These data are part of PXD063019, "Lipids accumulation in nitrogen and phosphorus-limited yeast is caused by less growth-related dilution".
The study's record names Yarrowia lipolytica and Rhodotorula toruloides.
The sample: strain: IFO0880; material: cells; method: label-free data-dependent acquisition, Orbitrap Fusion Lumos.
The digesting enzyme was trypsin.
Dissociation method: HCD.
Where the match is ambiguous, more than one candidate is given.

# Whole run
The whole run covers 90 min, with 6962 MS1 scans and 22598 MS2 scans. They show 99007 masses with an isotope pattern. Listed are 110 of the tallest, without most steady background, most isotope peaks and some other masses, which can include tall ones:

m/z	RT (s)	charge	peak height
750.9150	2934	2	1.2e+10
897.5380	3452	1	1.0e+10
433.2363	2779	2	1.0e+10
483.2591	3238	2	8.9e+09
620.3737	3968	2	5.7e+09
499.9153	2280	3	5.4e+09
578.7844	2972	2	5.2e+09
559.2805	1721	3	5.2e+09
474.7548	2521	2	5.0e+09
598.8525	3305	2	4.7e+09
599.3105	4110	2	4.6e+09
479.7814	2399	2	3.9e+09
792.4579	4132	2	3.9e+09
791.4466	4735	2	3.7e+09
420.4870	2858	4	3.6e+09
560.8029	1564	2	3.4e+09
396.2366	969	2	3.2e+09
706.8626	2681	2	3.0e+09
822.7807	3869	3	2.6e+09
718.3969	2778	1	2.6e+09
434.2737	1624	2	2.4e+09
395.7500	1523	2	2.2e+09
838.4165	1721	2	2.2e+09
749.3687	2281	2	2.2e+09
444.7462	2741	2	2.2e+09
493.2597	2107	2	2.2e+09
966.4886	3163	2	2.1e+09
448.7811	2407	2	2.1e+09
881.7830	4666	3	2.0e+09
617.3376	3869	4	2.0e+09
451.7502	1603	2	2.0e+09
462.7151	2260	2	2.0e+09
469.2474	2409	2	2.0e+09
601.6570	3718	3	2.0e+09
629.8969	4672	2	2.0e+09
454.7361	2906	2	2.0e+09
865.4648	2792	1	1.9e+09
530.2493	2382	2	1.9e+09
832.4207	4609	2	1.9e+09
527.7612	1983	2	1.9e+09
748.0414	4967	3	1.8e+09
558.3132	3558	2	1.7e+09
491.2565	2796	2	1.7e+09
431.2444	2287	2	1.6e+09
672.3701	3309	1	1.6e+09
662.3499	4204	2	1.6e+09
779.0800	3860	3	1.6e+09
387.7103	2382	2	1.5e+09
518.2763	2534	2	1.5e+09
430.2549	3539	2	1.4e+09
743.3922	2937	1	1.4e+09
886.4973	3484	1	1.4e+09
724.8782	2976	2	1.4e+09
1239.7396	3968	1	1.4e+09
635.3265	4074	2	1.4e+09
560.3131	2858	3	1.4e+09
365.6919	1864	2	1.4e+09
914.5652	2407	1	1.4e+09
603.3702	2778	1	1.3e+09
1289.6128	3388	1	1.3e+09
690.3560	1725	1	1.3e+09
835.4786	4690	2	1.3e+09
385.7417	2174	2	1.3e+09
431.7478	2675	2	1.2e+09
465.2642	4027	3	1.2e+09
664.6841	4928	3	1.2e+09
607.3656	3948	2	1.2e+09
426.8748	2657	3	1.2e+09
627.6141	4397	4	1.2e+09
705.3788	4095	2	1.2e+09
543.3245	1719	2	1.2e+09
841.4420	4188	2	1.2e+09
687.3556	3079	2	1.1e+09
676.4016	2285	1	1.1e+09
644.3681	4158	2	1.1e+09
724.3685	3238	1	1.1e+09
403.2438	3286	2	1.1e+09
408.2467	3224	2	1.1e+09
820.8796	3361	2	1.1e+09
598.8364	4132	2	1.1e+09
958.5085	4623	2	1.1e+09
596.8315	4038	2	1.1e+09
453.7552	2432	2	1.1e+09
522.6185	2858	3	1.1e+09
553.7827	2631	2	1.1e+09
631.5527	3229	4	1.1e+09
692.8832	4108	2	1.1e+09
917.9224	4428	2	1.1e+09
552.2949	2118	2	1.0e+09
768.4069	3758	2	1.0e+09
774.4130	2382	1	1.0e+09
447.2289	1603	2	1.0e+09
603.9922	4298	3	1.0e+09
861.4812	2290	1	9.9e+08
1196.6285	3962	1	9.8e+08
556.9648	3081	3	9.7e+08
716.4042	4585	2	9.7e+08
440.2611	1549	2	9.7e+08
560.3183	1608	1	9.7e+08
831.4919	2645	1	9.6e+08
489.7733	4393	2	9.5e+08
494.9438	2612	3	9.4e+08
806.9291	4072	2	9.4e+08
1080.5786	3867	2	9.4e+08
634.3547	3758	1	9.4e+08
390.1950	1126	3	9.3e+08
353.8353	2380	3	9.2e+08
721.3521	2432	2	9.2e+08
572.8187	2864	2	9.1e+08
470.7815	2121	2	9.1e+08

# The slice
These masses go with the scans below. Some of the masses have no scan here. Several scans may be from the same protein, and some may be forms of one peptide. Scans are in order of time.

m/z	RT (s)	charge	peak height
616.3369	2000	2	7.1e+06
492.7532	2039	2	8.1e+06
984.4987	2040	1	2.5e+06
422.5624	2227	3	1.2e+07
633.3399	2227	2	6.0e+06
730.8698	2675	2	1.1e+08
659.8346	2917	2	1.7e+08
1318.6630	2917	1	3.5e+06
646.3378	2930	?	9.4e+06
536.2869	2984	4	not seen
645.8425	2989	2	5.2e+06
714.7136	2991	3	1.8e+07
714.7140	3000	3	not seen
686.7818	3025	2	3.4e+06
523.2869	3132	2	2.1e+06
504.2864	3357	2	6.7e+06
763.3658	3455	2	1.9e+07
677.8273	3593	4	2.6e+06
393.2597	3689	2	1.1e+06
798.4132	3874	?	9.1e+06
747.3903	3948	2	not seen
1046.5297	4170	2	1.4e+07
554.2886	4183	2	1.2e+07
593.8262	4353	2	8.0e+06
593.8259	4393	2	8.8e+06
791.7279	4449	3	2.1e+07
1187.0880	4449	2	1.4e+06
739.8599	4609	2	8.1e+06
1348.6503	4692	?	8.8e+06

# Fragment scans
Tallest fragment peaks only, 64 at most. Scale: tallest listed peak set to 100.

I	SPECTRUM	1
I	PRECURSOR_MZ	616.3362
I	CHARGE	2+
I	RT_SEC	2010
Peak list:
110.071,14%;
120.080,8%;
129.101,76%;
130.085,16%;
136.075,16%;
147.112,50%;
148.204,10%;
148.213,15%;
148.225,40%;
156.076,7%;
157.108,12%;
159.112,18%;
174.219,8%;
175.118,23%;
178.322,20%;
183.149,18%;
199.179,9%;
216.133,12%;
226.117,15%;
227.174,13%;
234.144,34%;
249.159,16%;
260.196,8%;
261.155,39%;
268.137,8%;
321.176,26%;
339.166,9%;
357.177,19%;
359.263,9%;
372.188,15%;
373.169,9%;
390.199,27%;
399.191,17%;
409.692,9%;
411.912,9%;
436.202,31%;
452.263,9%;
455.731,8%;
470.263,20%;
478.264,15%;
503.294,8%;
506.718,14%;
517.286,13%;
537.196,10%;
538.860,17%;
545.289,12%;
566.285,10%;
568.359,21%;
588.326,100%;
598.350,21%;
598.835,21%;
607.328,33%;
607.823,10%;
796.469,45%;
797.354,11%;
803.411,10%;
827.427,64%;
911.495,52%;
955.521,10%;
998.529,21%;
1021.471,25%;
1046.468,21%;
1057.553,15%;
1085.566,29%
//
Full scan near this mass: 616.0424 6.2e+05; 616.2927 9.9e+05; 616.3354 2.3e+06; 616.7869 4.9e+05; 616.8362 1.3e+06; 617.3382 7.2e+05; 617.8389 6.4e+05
Annotation: 147.112: y1; 234.144: y2; 321.176: y3; 436.202: y4; 568.359: b5; 796.469: b7; 911.495: b8; 998.529: b9; 1085.566: b10; 129.101: y1-H2O; 130.085: y1-NH3; 216.133: y2-H2O; 1057.553: y10-H2O; 607.328: prec-H2O++; 607.823: prec-NH3++; 357.177: QLD internal
Candidate sequences:
1) RILGQLDDSSK (0.75)
Source protein: Glucose-6-phosphate isomerase (AAT19DRAFT_9589, A0A2T0A2N0), if the peptide is right

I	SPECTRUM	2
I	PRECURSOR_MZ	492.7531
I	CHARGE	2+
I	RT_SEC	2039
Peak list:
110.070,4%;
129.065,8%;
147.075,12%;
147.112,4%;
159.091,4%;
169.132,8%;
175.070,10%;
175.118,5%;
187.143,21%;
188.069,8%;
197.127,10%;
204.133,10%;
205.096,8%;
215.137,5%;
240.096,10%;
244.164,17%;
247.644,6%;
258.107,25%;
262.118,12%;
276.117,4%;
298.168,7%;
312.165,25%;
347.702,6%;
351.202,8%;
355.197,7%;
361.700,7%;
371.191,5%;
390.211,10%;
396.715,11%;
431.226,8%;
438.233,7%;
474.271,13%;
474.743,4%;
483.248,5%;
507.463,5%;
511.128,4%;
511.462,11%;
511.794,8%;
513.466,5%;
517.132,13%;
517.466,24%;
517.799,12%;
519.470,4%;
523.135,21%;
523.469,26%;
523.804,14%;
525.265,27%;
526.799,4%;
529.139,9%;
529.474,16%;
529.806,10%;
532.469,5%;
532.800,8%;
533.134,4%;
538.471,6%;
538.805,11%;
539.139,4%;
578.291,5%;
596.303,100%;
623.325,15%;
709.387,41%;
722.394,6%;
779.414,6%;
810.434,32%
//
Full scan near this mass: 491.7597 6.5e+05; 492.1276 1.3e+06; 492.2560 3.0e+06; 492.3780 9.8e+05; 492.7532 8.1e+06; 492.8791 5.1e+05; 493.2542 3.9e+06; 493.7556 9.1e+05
Annotation: 147.112: y1; 204.133: y2; 351.202: y3; 438.233: y4; 525.265: y5; 596.303: y6; 709.387: y7; 355.197: y7++; 810.434: y8; 175.070: b2; 276.117: b3; 578.291: y6-H2O; 396.715: y8-H2O++; 258.107: b3-H2O; 371.191: b4-H2O; 147.075: a2
Candidate sequences:
1) SSTIASSFGK (0.99)
Source protein: BY PROTMAP: gi|472582569|gb|EMS20247.1| type II pantothenate kinase [Rhodosporidium toruloides NP11] gi|647399111|emb|CDR43566.1| RHTO0S08e03136g1_1 [Rhodosporidium toruloides] (FGENESH: predicted gene_5.384, A0A0K3CDI8)

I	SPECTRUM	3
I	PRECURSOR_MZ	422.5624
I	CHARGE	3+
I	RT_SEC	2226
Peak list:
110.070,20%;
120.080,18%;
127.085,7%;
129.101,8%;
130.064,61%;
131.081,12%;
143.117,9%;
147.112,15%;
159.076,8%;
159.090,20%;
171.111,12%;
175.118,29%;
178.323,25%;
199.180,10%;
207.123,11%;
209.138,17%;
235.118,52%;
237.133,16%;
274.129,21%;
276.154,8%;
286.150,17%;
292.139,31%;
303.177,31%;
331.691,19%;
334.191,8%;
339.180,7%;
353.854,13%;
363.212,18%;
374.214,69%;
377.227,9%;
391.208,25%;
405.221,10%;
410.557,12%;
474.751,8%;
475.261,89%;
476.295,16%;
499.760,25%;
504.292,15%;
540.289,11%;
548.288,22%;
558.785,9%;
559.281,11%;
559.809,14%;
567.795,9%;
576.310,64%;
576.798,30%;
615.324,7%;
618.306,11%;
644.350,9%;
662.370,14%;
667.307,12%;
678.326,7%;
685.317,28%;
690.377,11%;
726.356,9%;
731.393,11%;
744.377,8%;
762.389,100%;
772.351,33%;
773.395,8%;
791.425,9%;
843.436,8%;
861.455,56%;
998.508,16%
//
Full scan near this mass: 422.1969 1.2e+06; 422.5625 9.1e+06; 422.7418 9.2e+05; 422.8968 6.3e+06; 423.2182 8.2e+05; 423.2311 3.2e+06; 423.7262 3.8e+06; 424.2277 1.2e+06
Annotation: 175.118: y1; 303.177: y2; 374.214: y3; 475.261: y4; 576.310: y5; 762.389: y6; 861.455: y7; 998.508: y8; 499.760: y8++; 548.288: y9++; 576.798: y10++; 171.111: b2; 405.221: b4; 504.292: b5; 690.377: b6; 791.425: b7; 286.150: y2-NH3; 559.281: y5-NH3; 744.377: y6-H2O; 843.436: y7-H2O; 567.795: y10-H2O++; 143.117: a2; 377.227: a4; 476.295: a5; 207.123: PH-CO internal; 209.138: HV-CO internal; 235.118: PH internal; 237.133: HV internal; 292.139: GPH internal; 391.208: GPHV internal; 110.070: imm(H); 159.090: imm(W)
Candidate sequences:
1) LGPHVWTTAQR (0.99)
Source protein: chitin synthase (AAT19DRAFT_8908, A0A2T0AIQ8)

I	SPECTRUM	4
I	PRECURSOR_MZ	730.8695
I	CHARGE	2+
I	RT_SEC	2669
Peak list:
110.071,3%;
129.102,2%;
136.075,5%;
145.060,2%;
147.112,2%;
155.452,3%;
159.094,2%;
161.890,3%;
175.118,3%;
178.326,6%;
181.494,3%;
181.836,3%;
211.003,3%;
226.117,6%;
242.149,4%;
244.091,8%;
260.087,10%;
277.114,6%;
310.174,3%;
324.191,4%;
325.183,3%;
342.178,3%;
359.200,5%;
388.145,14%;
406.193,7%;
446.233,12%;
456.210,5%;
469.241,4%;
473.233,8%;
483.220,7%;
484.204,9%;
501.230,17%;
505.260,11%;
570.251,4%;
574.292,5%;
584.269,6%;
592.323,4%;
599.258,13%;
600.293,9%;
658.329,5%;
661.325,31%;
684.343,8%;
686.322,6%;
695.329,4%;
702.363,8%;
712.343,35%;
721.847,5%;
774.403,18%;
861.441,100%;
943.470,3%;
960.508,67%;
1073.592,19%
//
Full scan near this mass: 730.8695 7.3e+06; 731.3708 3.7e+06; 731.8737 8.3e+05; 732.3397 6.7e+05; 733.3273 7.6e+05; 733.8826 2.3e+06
Annotation: 175.118: y1; 359.200: y3; 446.233: y4; 574.292: y5; 661.325: y6; 774.403: y7; 861.441: y8; 960.508: y9; 1073.592: y10; 145.060: b2; 260.087: b3; 388.145: b4; 501.230: b5; 600.293: b6; 342.178: y3-NH3; 592.323: y11-H2O++; 483.220: b5-H2O; 484.204: b5-NH3; 473.233: a5; 242.149: QL internal; 244.091: DQ internal
Candidate sequences:
1) SGDQLVSLSQSPSR (0.99)
Source protein: chitin synthase (AAT19DRAFT_8908, A0A2T0AIQ8)

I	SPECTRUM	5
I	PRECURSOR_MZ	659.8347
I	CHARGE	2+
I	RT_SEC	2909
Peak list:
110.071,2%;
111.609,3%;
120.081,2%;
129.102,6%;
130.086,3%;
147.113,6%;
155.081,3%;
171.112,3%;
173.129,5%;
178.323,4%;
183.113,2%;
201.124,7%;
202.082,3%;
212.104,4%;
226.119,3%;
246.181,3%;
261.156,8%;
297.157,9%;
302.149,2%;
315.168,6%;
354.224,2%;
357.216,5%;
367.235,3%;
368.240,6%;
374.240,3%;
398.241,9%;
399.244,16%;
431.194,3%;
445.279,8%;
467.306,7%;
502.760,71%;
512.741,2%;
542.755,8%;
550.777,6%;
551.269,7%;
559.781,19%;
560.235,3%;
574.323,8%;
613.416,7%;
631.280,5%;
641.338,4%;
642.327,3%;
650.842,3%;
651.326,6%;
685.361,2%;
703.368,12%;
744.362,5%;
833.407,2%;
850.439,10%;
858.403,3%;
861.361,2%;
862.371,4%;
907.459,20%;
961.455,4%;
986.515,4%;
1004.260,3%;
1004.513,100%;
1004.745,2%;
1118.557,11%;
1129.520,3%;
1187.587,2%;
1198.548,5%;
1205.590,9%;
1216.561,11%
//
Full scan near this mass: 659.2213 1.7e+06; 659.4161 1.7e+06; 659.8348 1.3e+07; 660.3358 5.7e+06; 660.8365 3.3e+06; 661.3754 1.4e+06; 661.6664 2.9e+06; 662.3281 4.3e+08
Annotation: 147.113: y1; 261.156: y2; 374.240: y3; 445.279: y4; 574.323: y5; 703.368: y6; 850.439: y7; 907.459: y8; 1004.513: y9; 502.760: y9++; 1118.557: y10; 559.781: y10++; 1205.590: y11; 201.124: b2; 315.168: b3; 129.102: y1-H2O; 130.086: y1-NH3; 357.216: y3-NH3; 685.361: y6-H2O; 833.407: y7-NH3; 550.777: y10-H2O++; 551.269: y10-NH3++; 1187.587: y11-H2O; 183.113: b2-H2O; 297.157: b3-H2O; 173.129: a2; 650.842: prec-H2O++; 651.326: prec-NH3++; 155.081: PG internal; 202.082: SN internal; 212.104: NP internal; 431.194: PGFE internal; 560.235: PGFEE internal; 631.280: PGFEEA internal; 120.081: imm(F)
Candidate sequences:
1) LSNPGFEEALNK (0.99)
Source protein: BY PROTMAP: gi|472587808|gb|EMS25304.1| indole-3-acetaldehyde reductase (NADPH) [Rhodosporidium toruloides NP11] gi|647398869|emb|CDR43119.1| RHTO0S07e08504g1_1 [Rhodosporidium toruloides] (FGENESH: predicted gene_7.284, A0A0K3CGF4)

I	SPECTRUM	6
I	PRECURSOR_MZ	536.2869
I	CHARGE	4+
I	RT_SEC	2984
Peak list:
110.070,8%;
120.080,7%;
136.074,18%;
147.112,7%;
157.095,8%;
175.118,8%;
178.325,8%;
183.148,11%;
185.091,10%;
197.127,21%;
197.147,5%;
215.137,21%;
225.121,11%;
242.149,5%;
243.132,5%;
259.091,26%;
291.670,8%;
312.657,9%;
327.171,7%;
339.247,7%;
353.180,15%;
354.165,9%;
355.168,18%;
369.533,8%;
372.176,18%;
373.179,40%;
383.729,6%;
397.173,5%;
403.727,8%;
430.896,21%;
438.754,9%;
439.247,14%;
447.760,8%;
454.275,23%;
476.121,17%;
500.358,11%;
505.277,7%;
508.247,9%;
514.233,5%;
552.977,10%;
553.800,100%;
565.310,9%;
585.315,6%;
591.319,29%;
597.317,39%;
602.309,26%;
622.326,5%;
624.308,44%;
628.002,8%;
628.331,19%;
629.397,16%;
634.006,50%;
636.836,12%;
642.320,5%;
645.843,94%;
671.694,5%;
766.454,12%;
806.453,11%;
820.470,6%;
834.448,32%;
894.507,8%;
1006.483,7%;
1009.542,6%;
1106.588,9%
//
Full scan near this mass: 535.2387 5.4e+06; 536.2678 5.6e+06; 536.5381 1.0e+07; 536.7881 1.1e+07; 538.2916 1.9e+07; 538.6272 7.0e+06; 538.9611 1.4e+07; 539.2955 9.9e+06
Annotation: 175.118: y1; 500.358: y4; 629.397: y5; 766.454: y6; 383.729: y6++; 894.507: y7; 447.760: y7++; 1009.542: y8; 505.277: y8++; 1106.588: y9; 553.800: y9++; 369.533: y9+++; 597.317: y10++; 645.843: y11++; 430.896: y11+++; 552.977: y14+++; 591.319: y15+++; 634.006: y16+++; 671.694: y17+++; 243.132: b2; 642.320: b5; 438.754: y7-H2O++; 439.247: y7-NH3++; 636.836: y11-H2O++; 225.121: b2-H2O; 353.180: b3-H2O; 354.165: b3-NH3; 624.308: b5-H2O; 312.657: b5-H2O++; 834.448: b7-H2O; 215.137: a2; 157.095: PS-CO internal; 185.091: PS internal; 242.149: LQ internal; 397.173: PSPD internal; 110.070: imm(H)
Candidate sequences:
1) ELQDRPIPSPDQHEVLIR (0.99)
Source protein: BY PROTMAP: gi|472582556|gb|EMS20234.1| zinc-binding oxidoreductase [Rhodosporidium toruloides NP11] gi|647399124|emb|CDR43607.1| RHTO0S08e03422g1_1 [Rhodosporidium toruloides] (FGENESH: predicted gene_5.398, A0A0K3CEK0)

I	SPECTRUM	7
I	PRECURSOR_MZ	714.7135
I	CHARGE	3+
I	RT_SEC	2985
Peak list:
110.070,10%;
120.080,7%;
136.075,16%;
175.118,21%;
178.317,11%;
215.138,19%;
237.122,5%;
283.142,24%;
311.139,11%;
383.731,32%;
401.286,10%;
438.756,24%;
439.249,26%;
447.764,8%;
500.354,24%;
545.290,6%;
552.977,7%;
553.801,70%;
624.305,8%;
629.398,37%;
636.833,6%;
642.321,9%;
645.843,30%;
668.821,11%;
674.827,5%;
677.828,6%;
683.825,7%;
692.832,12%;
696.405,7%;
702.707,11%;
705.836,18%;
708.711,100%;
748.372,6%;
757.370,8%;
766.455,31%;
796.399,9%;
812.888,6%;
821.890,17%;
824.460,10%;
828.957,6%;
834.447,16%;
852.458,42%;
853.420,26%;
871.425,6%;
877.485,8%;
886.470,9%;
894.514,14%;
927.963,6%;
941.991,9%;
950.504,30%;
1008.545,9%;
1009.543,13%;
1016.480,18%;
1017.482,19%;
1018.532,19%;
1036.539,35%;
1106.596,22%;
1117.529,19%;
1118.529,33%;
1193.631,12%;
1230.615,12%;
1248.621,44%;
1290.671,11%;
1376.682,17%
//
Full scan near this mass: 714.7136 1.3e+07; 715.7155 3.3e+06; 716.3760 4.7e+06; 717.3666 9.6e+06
The same neutral mass as scan 6, in a different charge state and at about the same time. Recurring here: that scan's y6, y6++, y7, y7++, y8, y9, y9++ and y11++.
Annotation: 175.118: y1; 401.286: y3; 500.354: y4; 629.398: y5; 766.455: y6; 383.731: y6++; 894.514: y7; 447.764: y7++; 1009.543: y8; 1106.596: y9; 553.801: y9++; 1193.631: y10; 1290.671: y11; 645.843: y11++; 828.957: y14++; 886.470: y15++; 950.504: y16++; 642.321: b5; 852.458: b7; 1036.539: b9; 1248.621: b11; 1376.682: b12; 757.370: b13++; 821.890: b14++; 871.425: b15++; 927.963: b16++; 877.485: y7-NH3; 438.756: y7-H2O++; 439.249: y7-NH3++; 545.290: y9-NH3++; 636.833: y11-H2O++; 941.991: y16-NH3++; 624.305: b5-H2O; 834.447: b7-H2O; 1018.532: b9-H2O; 1230.615: b11-H2O; 748.372: b13-H2O++; 812.888: b14-H2O++; 215.138: a2; 824.460: a7; 1008.545: a9; 708.711: prec-H2O+++; 110.070: imm(H)
Candidate sequences:
1) ELQDRPIPSPDQHEVLIR (0.99)
Source protein: BY PROTMAP: gi|472582556|gb|EMS20234.1| zinc-binding oxidoreductase [Rhodosporidium toruloides NP11] gi|647399124|emb|CDR43607.1| RHTO0S08e03422g1_1 [Rhodosporidium toruloides] (FGENESH: predicted gene_5.398, A0A0K3CEK0)

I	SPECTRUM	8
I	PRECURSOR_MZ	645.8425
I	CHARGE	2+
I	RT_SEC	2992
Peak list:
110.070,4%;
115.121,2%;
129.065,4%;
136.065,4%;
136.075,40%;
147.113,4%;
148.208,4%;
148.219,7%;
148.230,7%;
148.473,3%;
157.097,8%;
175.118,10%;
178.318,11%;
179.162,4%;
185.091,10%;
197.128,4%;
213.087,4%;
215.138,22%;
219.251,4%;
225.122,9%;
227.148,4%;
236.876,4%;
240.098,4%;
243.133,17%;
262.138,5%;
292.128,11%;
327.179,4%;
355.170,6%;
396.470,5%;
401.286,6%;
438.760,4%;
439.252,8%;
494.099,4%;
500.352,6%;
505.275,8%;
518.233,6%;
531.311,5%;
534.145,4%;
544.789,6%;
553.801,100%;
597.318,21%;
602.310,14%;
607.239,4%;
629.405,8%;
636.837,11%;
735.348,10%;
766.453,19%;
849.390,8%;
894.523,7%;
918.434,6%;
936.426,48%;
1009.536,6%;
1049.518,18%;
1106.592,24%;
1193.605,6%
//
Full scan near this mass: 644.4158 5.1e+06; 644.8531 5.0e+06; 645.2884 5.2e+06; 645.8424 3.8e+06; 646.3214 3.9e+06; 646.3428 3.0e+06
Against scan 6, the neutral mass is about 851.45 Da lighter. Recurring here: scan 6's y5, y6, y7, y8, y8++, y9, y9++ and y10++.
Annotation: 175.118: y1; 401.286: y3; 500.352: y4; 629.405: y5; 766.453: y6; 894.523: y7; 1009.536: y8; 505.275: y8++; 1106.592: y9; 553.801: y9++; 1193.605: y10; 597.318: y10++; 185.091: b2; 438.760: y7-H2O++; 439.252: y7-NH3++; 544.789: y9-H2O++; 157.097: a2; 636.837: prec-H2O++; 213.087: PD internal; 110.070: imm(H)
Candidate sequences:
1) PSPDQHEVLIR (0.99)
Source protein: BY PROTMAP: gi|472582556|gb|EMS20234.1| zinc-binding oxidoreductase [Rhodosporidium toruloides NP11] gi|647399124|emb|CDR43607.1| RHTO0S08e03422g1_1 [Rhodosporidium toruloides] (FGENESH: predicted gene_5.398, A0A0K3CEK0)

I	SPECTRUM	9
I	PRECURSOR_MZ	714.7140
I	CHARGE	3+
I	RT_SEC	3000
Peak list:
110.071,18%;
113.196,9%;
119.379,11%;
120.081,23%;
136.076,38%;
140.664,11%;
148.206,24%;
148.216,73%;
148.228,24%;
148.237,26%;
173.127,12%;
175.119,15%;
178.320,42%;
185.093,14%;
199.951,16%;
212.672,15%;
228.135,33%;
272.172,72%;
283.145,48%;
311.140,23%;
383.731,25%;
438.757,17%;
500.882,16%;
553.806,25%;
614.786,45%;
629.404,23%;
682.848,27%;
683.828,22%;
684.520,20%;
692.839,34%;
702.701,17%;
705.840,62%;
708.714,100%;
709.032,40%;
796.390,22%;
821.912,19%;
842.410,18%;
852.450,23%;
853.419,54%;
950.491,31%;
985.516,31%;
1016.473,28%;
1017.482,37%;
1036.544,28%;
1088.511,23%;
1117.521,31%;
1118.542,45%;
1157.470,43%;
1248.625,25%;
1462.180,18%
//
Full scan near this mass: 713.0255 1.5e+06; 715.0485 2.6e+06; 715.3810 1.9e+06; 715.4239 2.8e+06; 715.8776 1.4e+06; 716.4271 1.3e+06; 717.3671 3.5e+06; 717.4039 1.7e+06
Same precursor as scan 7 and at about the same time. The peaks in common include that scan's b7, b9, b11, y1, y5, y6++, y9++ and y16++.
Annotation: 175.119: y1; 629.404: y5; 383.731: y6++; 553.806: y9++; 950.491: y16++; 852.450: b7; 1036.544: b9; 1248.625: b11; 438.757: y7-H2O++; 708.714: prec-H2O+++; 709.032: prec-NH3+++; 110.071: imm(H)
Candidate sequences:
1) ELQDRPIPSPDQHEVLIR (0.90)
Source protein: BY PROTMAP: gi|472582556|gb|EMS20234.1| zinc-binding oxidoreductase [Rhodosporidium toruloides NP11] gi|647399124|emb|CDR43607.1| RHTO0S08e03422g1_1 [Rhodosporidium toruloides] (FGENESH: predicted gene_5.398, A0A0K3CEK0)

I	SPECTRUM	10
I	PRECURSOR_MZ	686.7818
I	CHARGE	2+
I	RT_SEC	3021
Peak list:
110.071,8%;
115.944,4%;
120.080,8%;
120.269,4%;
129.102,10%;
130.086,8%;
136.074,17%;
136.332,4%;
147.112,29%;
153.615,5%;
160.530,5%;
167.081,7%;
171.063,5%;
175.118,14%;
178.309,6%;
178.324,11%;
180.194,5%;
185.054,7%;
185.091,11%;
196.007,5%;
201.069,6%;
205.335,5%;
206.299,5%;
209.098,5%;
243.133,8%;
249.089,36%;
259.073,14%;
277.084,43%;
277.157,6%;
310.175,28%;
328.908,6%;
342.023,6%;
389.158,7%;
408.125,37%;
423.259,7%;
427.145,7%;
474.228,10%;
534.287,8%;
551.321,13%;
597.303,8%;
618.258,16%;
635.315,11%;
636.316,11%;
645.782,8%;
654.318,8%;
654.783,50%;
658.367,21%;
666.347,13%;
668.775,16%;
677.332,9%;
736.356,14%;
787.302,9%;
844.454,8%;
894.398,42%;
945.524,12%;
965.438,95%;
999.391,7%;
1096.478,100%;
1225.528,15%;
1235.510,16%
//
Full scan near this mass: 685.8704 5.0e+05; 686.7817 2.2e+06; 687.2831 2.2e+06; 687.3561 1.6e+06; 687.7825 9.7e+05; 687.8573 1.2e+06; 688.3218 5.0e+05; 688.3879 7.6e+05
Annotation: 147.112: y1; 310.175: y2; 423.259: y3; 551.321: y4; 666.347: y5; 894.398: y6; 965.438: y7; 1096.478: y8; 1225.528: y9; 277.084: b2; 408.125: b3; 129.102: y1-H2O; 130.086: y1-NH3; 534.287: y4-NH3; 259.073: b2-H2O; 999.391: b8-CH4SO; 249.089: a2; 654.783: prec-CH4SO++; 136.074: imm(Y)
Candidate sequences:
1) M[Oxidation]EMAC[Nethylmaleimide]DQLYK (0.99)
Source protein: Pyruvate dehydrogenase E1 component subunit alpha (RHTO0S_18e00540g, A0A061BKJ2)

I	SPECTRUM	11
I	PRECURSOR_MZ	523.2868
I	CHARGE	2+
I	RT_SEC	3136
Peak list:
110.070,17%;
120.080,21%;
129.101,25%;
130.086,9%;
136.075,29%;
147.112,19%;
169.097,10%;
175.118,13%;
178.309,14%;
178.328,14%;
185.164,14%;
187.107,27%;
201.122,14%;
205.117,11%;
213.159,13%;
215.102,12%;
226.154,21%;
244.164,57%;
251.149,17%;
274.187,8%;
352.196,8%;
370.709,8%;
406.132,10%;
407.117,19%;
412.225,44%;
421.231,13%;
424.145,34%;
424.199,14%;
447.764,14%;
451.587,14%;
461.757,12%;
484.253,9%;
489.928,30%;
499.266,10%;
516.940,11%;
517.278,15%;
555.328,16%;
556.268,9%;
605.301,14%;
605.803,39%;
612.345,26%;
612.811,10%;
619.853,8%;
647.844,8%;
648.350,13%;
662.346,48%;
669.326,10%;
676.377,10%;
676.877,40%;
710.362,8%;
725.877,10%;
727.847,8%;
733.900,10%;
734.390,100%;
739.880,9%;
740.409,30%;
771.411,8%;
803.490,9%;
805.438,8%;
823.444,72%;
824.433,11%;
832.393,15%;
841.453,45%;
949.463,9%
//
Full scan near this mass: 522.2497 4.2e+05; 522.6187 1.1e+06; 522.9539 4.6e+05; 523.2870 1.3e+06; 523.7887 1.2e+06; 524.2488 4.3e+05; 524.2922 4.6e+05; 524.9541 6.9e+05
Annotation: 205.117: y2; 251.149: b2; 352.196: b3; 499.266: b4; 612.345: b5; 740.409: b6; 370.709: b6++; 841.453: b7; 421.231: b7++; 187.107: y2-H2O; 676.377: y6-H2O; 823.444: b7-H2O; 824.433: b7-NH3; 412.225: b7-H2O++; 461.757: b8-H2O++; 110.070: imm(H); 120.080: imm(F)
Candidate sequences:
1) LHTFIQTVS (0.98)
Source protein: Armadillo-type fold (AAT19DRAFT_13860, A0A2T0AA13)

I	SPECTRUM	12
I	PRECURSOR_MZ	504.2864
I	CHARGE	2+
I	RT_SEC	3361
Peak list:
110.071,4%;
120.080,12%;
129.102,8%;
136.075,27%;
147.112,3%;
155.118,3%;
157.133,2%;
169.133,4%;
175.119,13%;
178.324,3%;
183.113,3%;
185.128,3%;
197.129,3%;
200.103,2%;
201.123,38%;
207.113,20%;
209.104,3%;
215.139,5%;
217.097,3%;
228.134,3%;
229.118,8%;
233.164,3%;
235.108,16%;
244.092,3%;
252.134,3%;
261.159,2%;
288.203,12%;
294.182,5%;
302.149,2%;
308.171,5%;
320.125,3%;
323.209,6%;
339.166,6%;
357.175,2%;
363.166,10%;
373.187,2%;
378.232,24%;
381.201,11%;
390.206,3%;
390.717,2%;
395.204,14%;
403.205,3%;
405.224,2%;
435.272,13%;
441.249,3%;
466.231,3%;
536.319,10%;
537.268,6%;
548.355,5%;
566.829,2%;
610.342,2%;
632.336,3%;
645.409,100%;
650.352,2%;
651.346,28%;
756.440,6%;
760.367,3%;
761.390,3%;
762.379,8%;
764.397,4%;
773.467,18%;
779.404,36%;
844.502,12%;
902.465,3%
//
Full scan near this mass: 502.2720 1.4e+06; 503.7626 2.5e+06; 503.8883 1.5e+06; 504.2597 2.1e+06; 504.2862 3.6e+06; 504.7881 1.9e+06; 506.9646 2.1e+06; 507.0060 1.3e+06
Annotation: 175.119: y1; 288.203: y2; 435.272: y3; 548.355: y4; 645.409: y5; 323.209: y5++; 773.467: y6; 844.502: y7; 235.108: b2; 363.166: b3; 756.440: y6-NH3; 217.097: b2-H2O; 207.113: a2; 200.103: AQ internal; 233.164: LF-CO internal; 261.159: LF internal; 120.080: imm(F); 136.075: imm(Y)
Candidate sequences:
1) YAQPLFIR (0.99)
Source protein: Very long-chain fatty acid transport protein (FGENESH: predicted gene_11.200, A0A0K3CLN1)
Another precursor seems to contribute: DLQDTFIR [z=2] - 229.118: b2; 357.175: b3; 536.319: y4; 651.346: y5; 779.404: y6

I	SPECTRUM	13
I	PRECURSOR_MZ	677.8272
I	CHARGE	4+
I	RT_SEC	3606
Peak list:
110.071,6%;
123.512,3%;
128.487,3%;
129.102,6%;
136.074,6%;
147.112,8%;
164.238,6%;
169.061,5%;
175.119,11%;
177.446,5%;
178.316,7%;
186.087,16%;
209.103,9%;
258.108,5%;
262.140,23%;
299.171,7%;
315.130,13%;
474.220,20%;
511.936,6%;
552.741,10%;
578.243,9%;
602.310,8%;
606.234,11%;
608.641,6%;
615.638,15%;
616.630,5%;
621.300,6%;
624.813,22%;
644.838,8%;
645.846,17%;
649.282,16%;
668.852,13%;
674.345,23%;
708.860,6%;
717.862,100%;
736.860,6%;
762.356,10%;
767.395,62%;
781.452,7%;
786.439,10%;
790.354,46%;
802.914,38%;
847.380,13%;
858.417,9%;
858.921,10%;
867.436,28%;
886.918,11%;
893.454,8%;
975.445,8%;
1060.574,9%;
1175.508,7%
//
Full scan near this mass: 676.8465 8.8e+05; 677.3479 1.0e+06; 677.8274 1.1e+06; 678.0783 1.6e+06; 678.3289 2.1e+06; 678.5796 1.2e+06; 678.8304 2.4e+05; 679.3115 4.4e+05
Annotation: 147.112: y1; 262.140: y2; 474.220: y4; 602.310: y5; 786.439: y7; 624.813: y11++; 674.345: y12++; 717.862: y13++; 767.395: y14++; 511.936: y14+++; 802.914: y15++; 867.436: y16++; 621.300: y17+++; 606.234: b5; 790.354: b7; 847.380: b8; 975.445: b9; 552.741: b10++; 1175.508: b11; 129.102: y1-H2O; 708.860: y13-H2O++; 858.417: y16-H2O++; 858.921: y16-NH3++; 578.243: a5; 762.356: a7; 186.087: GQ internal; 209.103: HA internal; 258.108: QE internal; 299.171: IGQ internal; 315.130: GQE internal; 110.071: imm(H)
Candidate sequences:
1) GFC[Trioxidation]HLAIGQEAVSVGMHHAIKPDDK (0.85)
Source protein: Pyruvate dehydrogenase E1 component subunit alpha (RHTO0S_18e00540g, A0A061BKJ2)

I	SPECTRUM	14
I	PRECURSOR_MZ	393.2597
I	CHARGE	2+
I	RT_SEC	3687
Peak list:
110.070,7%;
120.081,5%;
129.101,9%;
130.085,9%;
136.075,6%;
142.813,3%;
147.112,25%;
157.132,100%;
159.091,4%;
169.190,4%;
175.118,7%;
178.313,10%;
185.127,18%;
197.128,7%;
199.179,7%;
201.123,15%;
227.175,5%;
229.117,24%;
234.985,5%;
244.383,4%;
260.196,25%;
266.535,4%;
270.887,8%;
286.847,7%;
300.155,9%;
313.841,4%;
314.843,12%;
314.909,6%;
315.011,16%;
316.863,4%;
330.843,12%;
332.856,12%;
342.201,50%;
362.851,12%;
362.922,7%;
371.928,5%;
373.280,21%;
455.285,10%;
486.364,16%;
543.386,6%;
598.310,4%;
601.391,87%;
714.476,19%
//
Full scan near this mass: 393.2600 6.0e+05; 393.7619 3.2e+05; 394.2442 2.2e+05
Annotation: 147.112: y1; 260.196: y2; 373.280: y3; 486.364: y4; 601.391: y5; 714.476: y6; 185.127: b2; 300.155: b3; 129.101: y1-H2O; 130.085: y1-NH3; 157.132: a2; 199.179: IL-CO internal; 201.123: LD-CO internal; 227.175: IL internal; 229.117: LD internal; 342.201: LDI internal; 455.285: LDIL internal
Candidate sequences:
1) ALDILIK (0.95)
2) ADLLILK (0.05)
Another sequence also explains some of the peaks.
Source protein: ESCRT-II complex subunit VPS25 (FGENESH: predicted gene_9.437, A0A0K3CLA0)

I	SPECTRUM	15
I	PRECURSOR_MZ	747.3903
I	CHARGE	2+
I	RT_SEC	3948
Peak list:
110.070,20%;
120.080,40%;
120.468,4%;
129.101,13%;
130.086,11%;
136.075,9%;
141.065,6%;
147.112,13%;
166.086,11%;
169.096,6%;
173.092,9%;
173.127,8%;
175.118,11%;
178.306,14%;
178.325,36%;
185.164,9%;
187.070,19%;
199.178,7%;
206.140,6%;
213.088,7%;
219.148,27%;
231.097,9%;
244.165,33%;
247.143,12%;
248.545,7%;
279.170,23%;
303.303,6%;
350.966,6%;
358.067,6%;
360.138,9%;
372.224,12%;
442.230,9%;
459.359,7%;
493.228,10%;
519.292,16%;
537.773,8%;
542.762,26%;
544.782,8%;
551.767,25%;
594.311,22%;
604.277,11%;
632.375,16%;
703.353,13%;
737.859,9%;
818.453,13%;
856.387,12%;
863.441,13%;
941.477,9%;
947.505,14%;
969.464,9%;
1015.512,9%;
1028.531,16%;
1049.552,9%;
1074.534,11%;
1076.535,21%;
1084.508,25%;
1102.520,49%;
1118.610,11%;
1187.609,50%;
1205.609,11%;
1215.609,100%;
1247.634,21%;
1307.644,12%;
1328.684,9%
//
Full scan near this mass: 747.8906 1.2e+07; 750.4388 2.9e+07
Annotation: 166.086: y1; 279.170: y2; 1118.610: y10; 1247.634: y11; 247.143: b2; 703.353: b6; 1102.520: b10; 551.767: b10++; 1215.609: b11; 1328.684: b12; 442.230: b8-H2O++; 1084.508: b10-H2O; 542.762: b10-H2O++; 219.148: a2; 1074.534: a10; 1187.609: a11; 187.070: EG internal; 120.080: imm(F)
Candidate sequences:
1) VFEGNRPTNSIIF (0.50)
2) VFEGNRPTNSILF (0.50)
I/L variants: identical fragment masses.
Source protein: Glucose-6-phosphate isomerase (AAT19DRAFT_9589, A0A2T0A2N0)

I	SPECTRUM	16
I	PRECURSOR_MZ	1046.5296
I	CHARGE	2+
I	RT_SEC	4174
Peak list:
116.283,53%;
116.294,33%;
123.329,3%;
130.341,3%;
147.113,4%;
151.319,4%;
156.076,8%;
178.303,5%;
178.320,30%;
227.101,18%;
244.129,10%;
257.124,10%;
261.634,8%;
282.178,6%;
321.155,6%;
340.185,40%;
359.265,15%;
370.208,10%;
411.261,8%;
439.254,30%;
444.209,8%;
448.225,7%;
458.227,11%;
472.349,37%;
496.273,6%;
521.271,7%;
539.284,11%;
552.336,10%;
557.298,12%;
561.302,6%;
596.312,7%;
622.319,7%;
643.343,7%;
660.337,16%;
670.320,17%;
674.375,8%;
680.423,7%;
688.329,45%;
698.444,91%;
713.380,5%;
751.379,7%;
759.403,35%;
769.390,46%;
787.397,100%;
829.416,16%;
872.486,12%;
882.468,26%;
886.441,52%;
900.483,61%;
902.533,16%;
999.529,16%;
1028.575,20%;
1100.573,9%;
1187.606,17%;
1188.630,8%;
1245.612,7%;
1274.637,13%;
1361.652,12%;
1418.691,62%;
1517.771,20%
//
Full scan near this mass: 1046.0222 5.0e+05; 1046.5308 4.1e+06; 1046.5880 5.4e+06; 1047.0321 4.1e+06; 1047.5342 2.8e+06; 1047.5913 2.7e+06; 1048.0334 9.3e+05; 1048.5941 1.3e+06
Annotation: 156.076: y1; 257.124: y2; 370.208: y3; 829.416: y7; 886.441: y8; 999.529: y9; 1100.573: y10; 1187.606: y11; 1274.637: y12; 1361.652: y13; 1418.691: y14; 1517.771: y15; 674.375: b7; 444.209: b5-H2O; 557.298: b6-H2O; 713.380: b8-H2O; 1188.630: b13-H2O; 1245.612: b14-H2O; 244.129: VGS internal
Candidate sequences:
1) VSSTSLVGSSSTIGPNTFITH (0.99)
Source protein: Translation initiation factor eIF2B subunit epsilon (FGENESH: predicted gene_17.104, A0A0K3CS94)

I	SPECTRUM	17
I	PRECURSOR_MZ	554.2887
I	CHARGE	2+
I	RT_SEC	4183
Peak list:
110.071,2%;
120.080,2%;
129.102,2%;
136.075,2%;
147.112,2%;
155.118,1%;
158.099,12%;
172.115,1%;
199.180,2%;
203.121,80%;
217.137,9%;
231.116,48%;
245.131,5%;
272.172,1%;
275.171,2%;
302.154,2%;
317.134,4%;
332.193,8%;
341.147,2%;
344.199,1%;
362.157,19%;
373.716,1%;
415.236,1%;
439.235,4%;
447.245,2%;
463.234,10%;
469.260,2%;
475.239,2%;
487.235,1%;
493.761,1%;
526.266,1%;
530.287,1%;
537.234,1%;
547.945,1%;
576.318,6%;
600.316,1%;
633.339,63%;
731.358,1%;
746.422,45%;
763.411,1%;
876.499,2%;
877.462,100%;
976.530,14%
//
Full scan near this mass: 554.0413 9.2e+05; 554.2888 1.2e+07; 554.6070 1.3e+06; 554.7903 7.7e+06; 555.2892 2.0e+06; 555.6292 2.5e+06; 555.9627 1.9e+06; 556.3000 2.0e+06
Annotation: 147.112: y1; 275.171: y3; 332.193: y4; 463.234: y5; 576.318: y6; 633.339: y7; 746.422: y8; 373.716: y8++; 877.462: y9; 439.235: y9++; 976.530: y10; 231.116: b2; 362.157: b3; 475.239: b4; 129.102: y1-H2O; 203.121: a2; 447.245: a4; 217.137: ML-CO internal; 245.131: ML internal; 302.154: MLG internal; 344.199: VML internal; 415.236: MLGL internal
Candidate sequences:
1) MVMLGLMGGAK (0.99)
Source protein: BY PROTMAP: gi|472584917|gb|EMS22492.1| quinone oxidoreductase [Rhodosporidium toruloides NP11] gi|647400947|emb|CDR46817.1| RHTO0S13e02190g1_1 [Rhodosporidium toruloides] (FGENESH: predicted gene_16.148, A0A0K3CVC2)

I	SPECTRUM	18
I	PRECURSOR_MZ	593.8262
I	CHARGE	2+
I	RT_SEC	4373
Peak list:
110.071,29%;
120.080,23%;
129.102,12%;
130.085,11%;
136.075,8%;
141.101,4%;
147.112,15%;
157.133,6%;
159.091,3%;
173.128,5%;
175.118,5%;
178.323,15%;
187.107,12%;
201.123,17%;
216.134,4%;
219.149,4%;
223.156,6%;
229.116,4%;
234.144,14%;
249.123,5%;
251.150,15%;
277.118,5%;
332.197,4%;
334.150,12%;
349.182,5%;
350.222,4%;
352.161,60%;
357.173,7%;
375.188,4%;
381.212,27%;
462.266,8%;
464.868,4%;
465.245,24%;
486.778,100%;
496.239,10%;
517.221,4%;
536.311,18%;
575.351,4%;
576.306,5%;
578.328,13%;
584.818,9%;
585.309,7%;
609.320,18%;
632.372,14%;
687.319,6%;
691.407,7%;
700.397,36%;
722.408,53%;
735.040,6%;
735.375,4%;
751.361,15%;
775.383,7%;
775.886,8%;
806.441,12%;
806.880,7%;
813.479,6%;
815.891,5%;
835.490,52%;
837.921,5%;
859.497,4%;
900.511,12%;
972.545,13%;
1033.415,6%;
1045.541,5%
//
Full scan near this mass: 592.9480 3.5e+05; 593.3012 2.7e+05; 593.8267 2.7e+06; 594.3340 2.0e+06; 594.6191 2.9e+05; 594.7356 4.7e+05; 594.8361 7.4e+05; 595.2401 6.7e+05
Annotation: 147.112: y1; 234.144: y2; 381.212: y3; 496.239: y4; 609.320: y5; 722.408: y6; 835.490: y7; 972.545: y8; 486.778: y8++; 536.311: y9++; 352.161: b3; 465.245: b4; 578.328: b5; 691.407: b6; 806.441: b7; 129.102: y1-H2O; 130.085: y1-NH3; 216.134: y2-H2O; 334.150: b3-H2O; 187.107: a2; 584.818: prec-H2O++; 585.309: prec-NH3++; 201.123: LD-CO internal; 223.156: HI-CO internal; 229.116: LD internal; 251.150: HI internal; 110.071: imm(H); 120.080: imm(F)
Candidate sequences:
1) DVHILLDFSK (0.99)
Source protein: Glucose-6-phosphate isomerase (AAT19DRAFT_9589, A0A2T0A2N0)

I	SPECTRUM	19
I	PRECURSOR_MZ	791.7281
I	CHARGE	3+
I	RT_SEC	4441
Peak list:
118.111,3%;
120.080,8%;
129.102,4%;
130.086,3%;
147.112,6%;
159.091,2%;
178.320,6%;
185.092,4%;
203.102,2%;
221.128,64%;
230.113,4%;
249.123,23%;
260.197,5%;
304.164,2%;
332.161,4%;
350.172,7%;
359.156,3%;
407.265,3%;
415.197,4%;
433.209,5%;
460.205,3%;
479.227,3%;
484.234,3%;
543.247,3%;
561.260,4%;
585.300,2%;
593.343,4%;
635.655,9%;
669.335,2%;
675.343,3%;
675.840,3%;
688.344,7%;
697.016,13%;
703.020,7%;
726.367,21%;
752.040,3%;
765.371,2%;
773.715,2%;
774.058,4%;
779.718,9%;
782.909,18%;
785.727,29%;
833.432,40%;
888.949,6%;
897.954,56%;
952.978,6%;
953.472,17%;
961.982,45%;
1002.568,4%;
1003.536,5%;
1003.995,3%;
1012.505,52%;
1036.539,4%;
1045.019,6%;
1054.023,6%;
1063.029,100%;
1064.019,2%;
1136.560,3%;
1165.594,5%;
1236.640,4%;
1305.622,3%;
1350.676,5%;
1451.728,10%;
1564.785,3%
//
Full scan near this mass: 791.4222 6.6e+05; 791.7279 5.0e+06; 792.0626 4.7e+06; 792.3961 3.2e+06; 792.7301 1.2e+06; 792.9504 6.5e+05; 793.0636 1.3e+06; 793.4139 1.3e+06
Annotation: 147.112: y1; 260.197: y2; 407.265: y3; 593.343: y4; 1165.594: y9; 1236.640: y10; 1350.676: y11; 675.840: y11++; 1451.728: y12; 726.367: y12++; 782.909: y13++; 833.432: y14++; 897.954: y15++; 961.982: y16++; 1012.505: y17++; 675.343: y17+++; 1063.029: y18++; 1136.560: y19++; 249.123: b2; 350.172: b3; 129.102: y1-H2O; 130.086: y1-NH3; 888.949: y15-H2O++; 952.978: y16-H2O++; 953.472: y16-NH3++; 1003.995: y17-NH3++; 1054.023: y18-H2O++; 332.161: b3-H2O; 433.209: b4-H2O; 561.260: b5-H2O; 221.128: a2; 785.727: prec-H2O+++; 185.092: TT-H2O internal; 203.102: TT internal; 230.113: TQ internal; 359.156: TQE internal; 460.205: TTQE internal; 120.080: imm(F); 159.091: imm(W)
Candidate sequences:
1) TFTTQETITNAESAREWFLK (0.99)
Source protein: Glucose-6-phosphate isomerase (AAT19DRAFT_9589, A0A2T0A2N0)

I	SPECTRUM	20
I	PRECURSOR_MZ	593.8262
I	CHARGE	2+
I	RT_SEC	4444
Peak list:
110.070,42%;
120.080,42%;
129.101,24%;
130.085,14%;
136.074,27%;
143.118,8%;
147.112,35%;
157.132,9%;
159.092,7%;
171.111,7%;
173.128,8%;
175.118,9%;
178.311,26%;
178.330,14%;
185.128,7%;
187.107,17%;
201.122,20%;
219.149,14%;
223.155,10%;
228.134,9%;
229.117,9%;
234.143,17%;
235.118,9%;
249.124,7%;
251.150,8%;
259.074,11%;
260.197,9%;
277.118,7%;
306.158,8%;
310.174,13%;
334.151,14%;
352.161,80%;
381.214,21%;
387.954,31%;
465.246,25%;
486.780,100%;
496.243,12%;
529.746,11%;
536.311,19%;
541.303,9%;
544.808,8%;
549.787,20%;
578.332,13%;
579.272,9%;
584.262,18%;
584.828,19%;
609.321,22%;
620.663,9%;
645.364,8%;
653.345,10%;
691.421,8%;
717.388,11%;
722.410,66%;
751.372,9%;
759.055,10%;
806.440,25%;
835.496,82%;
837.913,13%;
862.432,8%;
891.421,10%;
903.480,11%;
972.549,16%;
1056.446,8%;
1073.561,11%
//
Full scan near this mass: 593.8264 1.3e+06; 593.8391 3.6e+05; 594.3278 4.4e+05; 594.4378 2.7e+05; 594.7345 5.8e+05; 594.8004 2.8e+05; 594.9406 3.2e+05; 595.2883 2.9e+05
The same precursor as scan 18. Recurring here: that scan's y3, y4, y5, y6, y7, y8, y8++ and y9++.
Annotation: 147.112: y1; 234.143: y2; 381.214: y3; 496.243: y4; 609.321: y5; 722.410: y6; 835.496: y7; 972.549: y8; 486.780: y8++; 536.311: y9++; 352.161: b3; 465.246: b4; 578.332: b5; 691.421: b6; 806.440: b7; 129.101: y1-H2O; 130.085: y1-NH3; 334.151: b3-H2O; 187.107: a2; 584.828: prec-H2O++; 201.122: LD-CO internal; 223.155: HI-CO internal; 229.117: LD internal; 251.150: HI internal; 110.070: imm(H); 120.080: imm(F)
Candidate sequences:
1) DVHILLDFSK (0.99)
Source protein: Glucose-6-phosphate isomerase (AAT19DRAFT_9589, A0A2T0A2N0)

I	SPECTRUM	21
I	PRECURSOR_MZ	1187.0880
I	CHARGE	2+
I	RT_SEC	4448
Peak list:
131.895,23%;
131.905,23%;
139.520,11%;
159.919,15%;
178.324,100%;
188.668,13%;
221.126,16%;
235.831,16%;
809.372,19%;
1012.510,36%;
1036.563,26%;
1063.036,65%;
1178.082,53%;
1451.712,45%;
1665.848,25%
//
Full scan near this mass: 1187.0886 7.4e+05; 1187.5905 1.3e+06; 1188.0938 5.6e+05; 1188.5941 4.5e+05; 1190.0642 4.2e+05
Same neutral mass as scan 19, at another charge and at about the same time. Shared peaks include scan 19's y12, y17++ and y18++.
Annotation: 1036.563: y8; 1451.712: y12; 1665.848: y14; 1012.510: y17++; 1063.036: y18++; 809.372: b7; 221.126: a2; 1178.082: prec-H2O++
Candidate sequences:
1) TFTTQETITNAESAREWFLK (0.90)
Source protein: Glucose-6-phosphate isomerase (AAT19DRAFT_9589, A0A2T0A2N0)

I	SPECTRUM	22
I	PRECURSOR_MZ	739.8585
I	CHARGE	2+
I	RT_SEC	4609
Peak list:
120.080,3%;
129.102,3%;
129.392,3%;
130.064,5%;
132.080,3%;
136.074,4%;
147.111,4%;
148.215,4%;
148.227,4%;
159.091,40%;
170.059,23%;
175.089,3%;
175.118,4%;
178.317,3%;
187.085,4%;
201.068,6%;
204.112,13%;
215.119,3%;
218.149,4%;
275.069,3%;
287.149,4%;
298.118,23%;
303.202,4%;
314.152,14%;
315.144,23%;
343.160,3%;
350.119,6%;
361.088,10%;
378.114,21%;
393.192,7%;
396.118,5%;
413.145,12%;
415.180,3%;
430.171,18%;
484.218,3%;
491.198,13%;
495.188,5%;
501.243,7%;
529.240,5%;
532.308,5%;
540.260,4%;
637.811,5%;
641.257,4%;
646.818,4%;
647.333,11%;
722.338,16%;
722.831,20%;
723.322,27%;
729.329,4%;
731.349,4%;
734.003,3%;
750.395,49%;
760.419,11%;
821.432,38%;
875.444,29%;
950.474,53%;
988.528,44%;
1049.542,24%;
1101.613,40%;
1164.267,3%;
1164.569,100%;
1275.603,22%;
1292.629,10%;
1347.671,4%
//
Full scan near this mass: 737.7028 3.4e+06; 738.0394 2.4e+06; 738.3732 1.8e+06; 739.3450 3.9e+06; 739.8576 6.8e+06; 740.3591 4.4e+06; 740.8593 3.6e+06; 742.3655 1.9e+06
Annotation: 175.118: y1; 393.192: y3; 540.260: y4; 750.395: y6; 821.432: y7; 950.474: y8; 1049.542: y9; 1164.569: y10; 1292.629: y11; 646.818: y11++; 315.144: b2; 430.171: b3; 529.240: b4; 1275.603: y11-NH3; 637.811: y11-H2O++; 298.118: b2-NH3; 413.145: b3-NH3; 641.257: b5-NH3; 287.149: a2; 501.243: a4; 731.349: prec-NH3++; 343.160: QDV internal; 415.180: DVEA internal; 120.080: imm(F); 159.091: imm(W)
Candidate sequences:
1) WQDVEAPLFSMR (0.99)
Source protein: Armadillo-type fold (AAT19DRAFT_13860, A0A2T0AA13)

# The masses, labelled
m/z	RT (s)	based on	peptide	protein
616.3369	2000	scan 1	RILGQLDDSSK (uncertain)	Glucose-6-phosphate isomerase (A0A2T0A2N0), if the peptide is right
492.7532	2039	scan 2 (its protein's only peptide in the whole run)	SSTIASSFGK	BY PROTMAP: gi|472582569|gb|EMS20247.1| type II pantothenate kinase [Rhodosporidium toruloides NP11] gi|647399111|emb|CDR43566.1| RHTO0S08e03136g1_1 [Rhodosporidium toruloides] (A0A0K3CDI8) (rests on one peptide)
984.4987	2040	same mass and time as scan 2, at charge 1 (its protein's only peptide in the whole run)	SSTIASSFGK	BY PROTMAP: gi|472582569|gb|EMS20247.1| type II pantothenate kinase [Rhodosporidium toruloides NP11] gi|647399111|emb|CDR43566.1| RHTO0S08e03136g1_1 [Rhodosporidium toruloides] (A0A0K3CDI8) (rests on one peptide)
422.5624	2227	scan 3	LGPHVWTTAQR	chitin synthase (A0A2T0AIQ8)
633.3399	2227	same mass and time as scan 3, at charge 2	LGPHVWTTAQR	chitin synthase (A0A2T0AIQ8)
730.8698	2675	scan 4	SGDQLVSLSQSPSR	chitin synthase (A0A2T0AIQ8)
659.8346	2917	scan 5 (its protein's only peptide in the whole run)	LSNPGFEEALNK	BY PROTMAP: gi|472587808|gb|EMS25304.1| indole-3-acetaldehyde reductase (NADPH) [Rhodosporidium toruloides NP11] gi|647398869|emb|CDR43119.1| RHTO0S07e08504g1_1 [Rhodosporidium toruloides] (A0A0K3CGF4) (rests on one peptide)
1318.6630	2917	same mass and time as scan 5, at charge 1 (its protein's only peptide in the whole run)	LSNPGFEEALNK	BY PROTMAP: gi|472587808|gb|EMS25304.1| indole-3-acetaldehyde reductase (NADPH) [Rhodosporidium toruloides NP11] gi|647398869|emb|CDR43119.1| RHTO0S07e08504g1_1 [Rhodosporidium toruloides] (A0A0K3CGF4) (rests on one peptide)
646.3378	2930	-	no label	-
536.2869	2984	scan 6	ELQDRPIPSPDQHEVLIR	BY PROTMAP: gi|472582556|gb|EMS20234.1| zinc-binding oxidoreductase [Rhodosporidium toruloides NP11] gi|647399124|emb|CDR43607.1| RHTO0S08e03422g1_1 [Rhodosporidium toruloides] (A0A0K3CEK0)
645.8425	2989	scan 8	PSPDQHEVLIR	BY PROTMAP: gi|472582556|gb|EMS20234.1| zinc-binding oxidoreductase [Rhodosporidium toruloides NP11] gi|647399124|emb|CDR43607.1| RHTO0S08e03422g1_1 [Rhodosporidium toruloides] (A0A0K3CEK0)
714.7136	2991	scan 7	ELQDRPIPSPDQHEVLIR	BY PROTMAP: gi|472582556|gb|EMS20234.1| zinc-binding oxidoreductase [Rhodosporidium toruloides NP11] gi|647399124|emb|CDR43607.1| RHTO0S08e03422g1_1 [Rhodosporidium toruloides] (A0A0K3CEK0)
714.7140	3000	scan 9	ELQDRPIPSPDQHEVLIR	BY PROTMAP: gi|472582556|gb|EMS20234.1| zinc-binding oxidoreductase [Rhodosporidium toruloides NP11] gi|647399124|emb|CDR43607.1| RHTO0S08e03422g1_1 [Rhodosporidium toruloides] (A0A0K3CEK0)
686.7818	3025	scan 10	M[Oxidation]EMAC[Nethylmaleimide]DQLYK	Pyruvate dehydrogenase E1 component subunit alpha (A0A061BKJ2)
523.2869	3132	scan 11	LHTFIQTVS	Armadillo-type fold (A0A2T0AA13)
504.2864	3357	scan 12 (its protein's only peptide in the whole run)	YAQPLFIR	Very long-chain fatty acid transport protein (A0A0K3CLN1) (rests on one peptide)
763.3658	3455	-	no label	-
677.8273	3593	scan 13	GFC[Trioxidation]HLAIGQEAVSVGMHHAIKPDDK	Pyruvate dehydrogenase E1 component subunit alpha (A0A061BKJ2)
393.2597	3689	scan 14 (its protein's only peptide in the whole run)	ALDILIK	ESCRT-II complex subunit VPS25 (A0A0K3CLA0) (rests on one peptide)
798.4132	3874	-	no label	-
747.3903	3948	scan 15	VFEGNRPTNSIIF (I or L uncertain)	Glucose-6-phosphate isomerase (A0A2T0A2N0)
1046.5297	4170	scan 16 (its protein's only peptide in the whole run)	VSSTSLVGSSSTIGPNTFITH	Translation initiation factor eIF2B subunit epsilon (A0A0K3CS94) (rests on one peptide)
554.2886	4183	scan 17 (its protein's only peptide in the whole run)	MVMLGLMGGAK	BY PROTMAP: gi|472584917|gb|EMS22492.1| quinone oxidoreductase [Rhodosporidium toruloides NP11] gi|647400947|emb|CDR46817.1| RHTO0S13e02190g1_1 [Rhodosporidium toruloides] (A0A0K3CVC2) (rests on one peptide)
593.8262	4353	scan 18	DVHILLDFSK	Glucose-6-phosphate isomerase (A0A2T0A2N0)
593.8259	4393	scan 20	DVHILLDFSK	Glucose-6-phosphate isomerase (A0A2T0A2N0)
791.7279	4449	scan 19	TFTTQETITNAESAREWFLK	Glucose-6-phosphate isomerase (A0A2T0A2N0)
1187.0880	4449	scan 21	TFTTQETITNAESAREWFLK	Glucose-6-phosphate isomerase (A0A2T0A2N0)
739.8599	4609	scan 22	WQDVEAPLFSMR	Armadillo-type fold (A0A2T0AA13)
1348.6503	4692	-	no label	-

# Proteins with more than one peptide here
- Scans 3 and 4: 2 peptides of chitin synthase (AAT19DRAFT_8908, A0A2T0AIQ8). These scans cover residues 98-108 and 1890-1903 of its 1976 residues.
- Scans 6, 7, 8 and 9: 2 peptides of BY PROTMAP: gi|472582556|gb|EMS20234.1| zinc-binding oxidoreductase [Rhodosporidium toruloides NP11] gi|647399124|emb|CDR43607.1| RHTO0S08e03422g1_1 [Rhodosporidium toruloides] (FGENESH: predicted gene_5.398, A0A0K3CEK0). These scans cover residues 12-29 of its 337 residues.
- Scans 10 and 13: 2 peptides of Pyruvate dehydrogenase E1 component subunit alpha (RHTO0S_18e00540g, A0A061BKJ2). These scans cover residues 83-92 and 98-122 of its 429 residues.
- Scans 11 and 22: 2 peptides of Armadillo-type fold (AAT19DRAFT_13860, A0A2T0AA13). These scans cover residues 434-445 and 541-549 of its 920 residues.
- Scans 15, 18, 19, 20 and 21: 3 peptides of Glucose-6-phosphate isomerase (AAT19DRAFT_9589, A0A2T0A2N0). These scans cover residues 52-61, 214-233 and 465-477 of its 551 residues. Scan 1 may belong here too.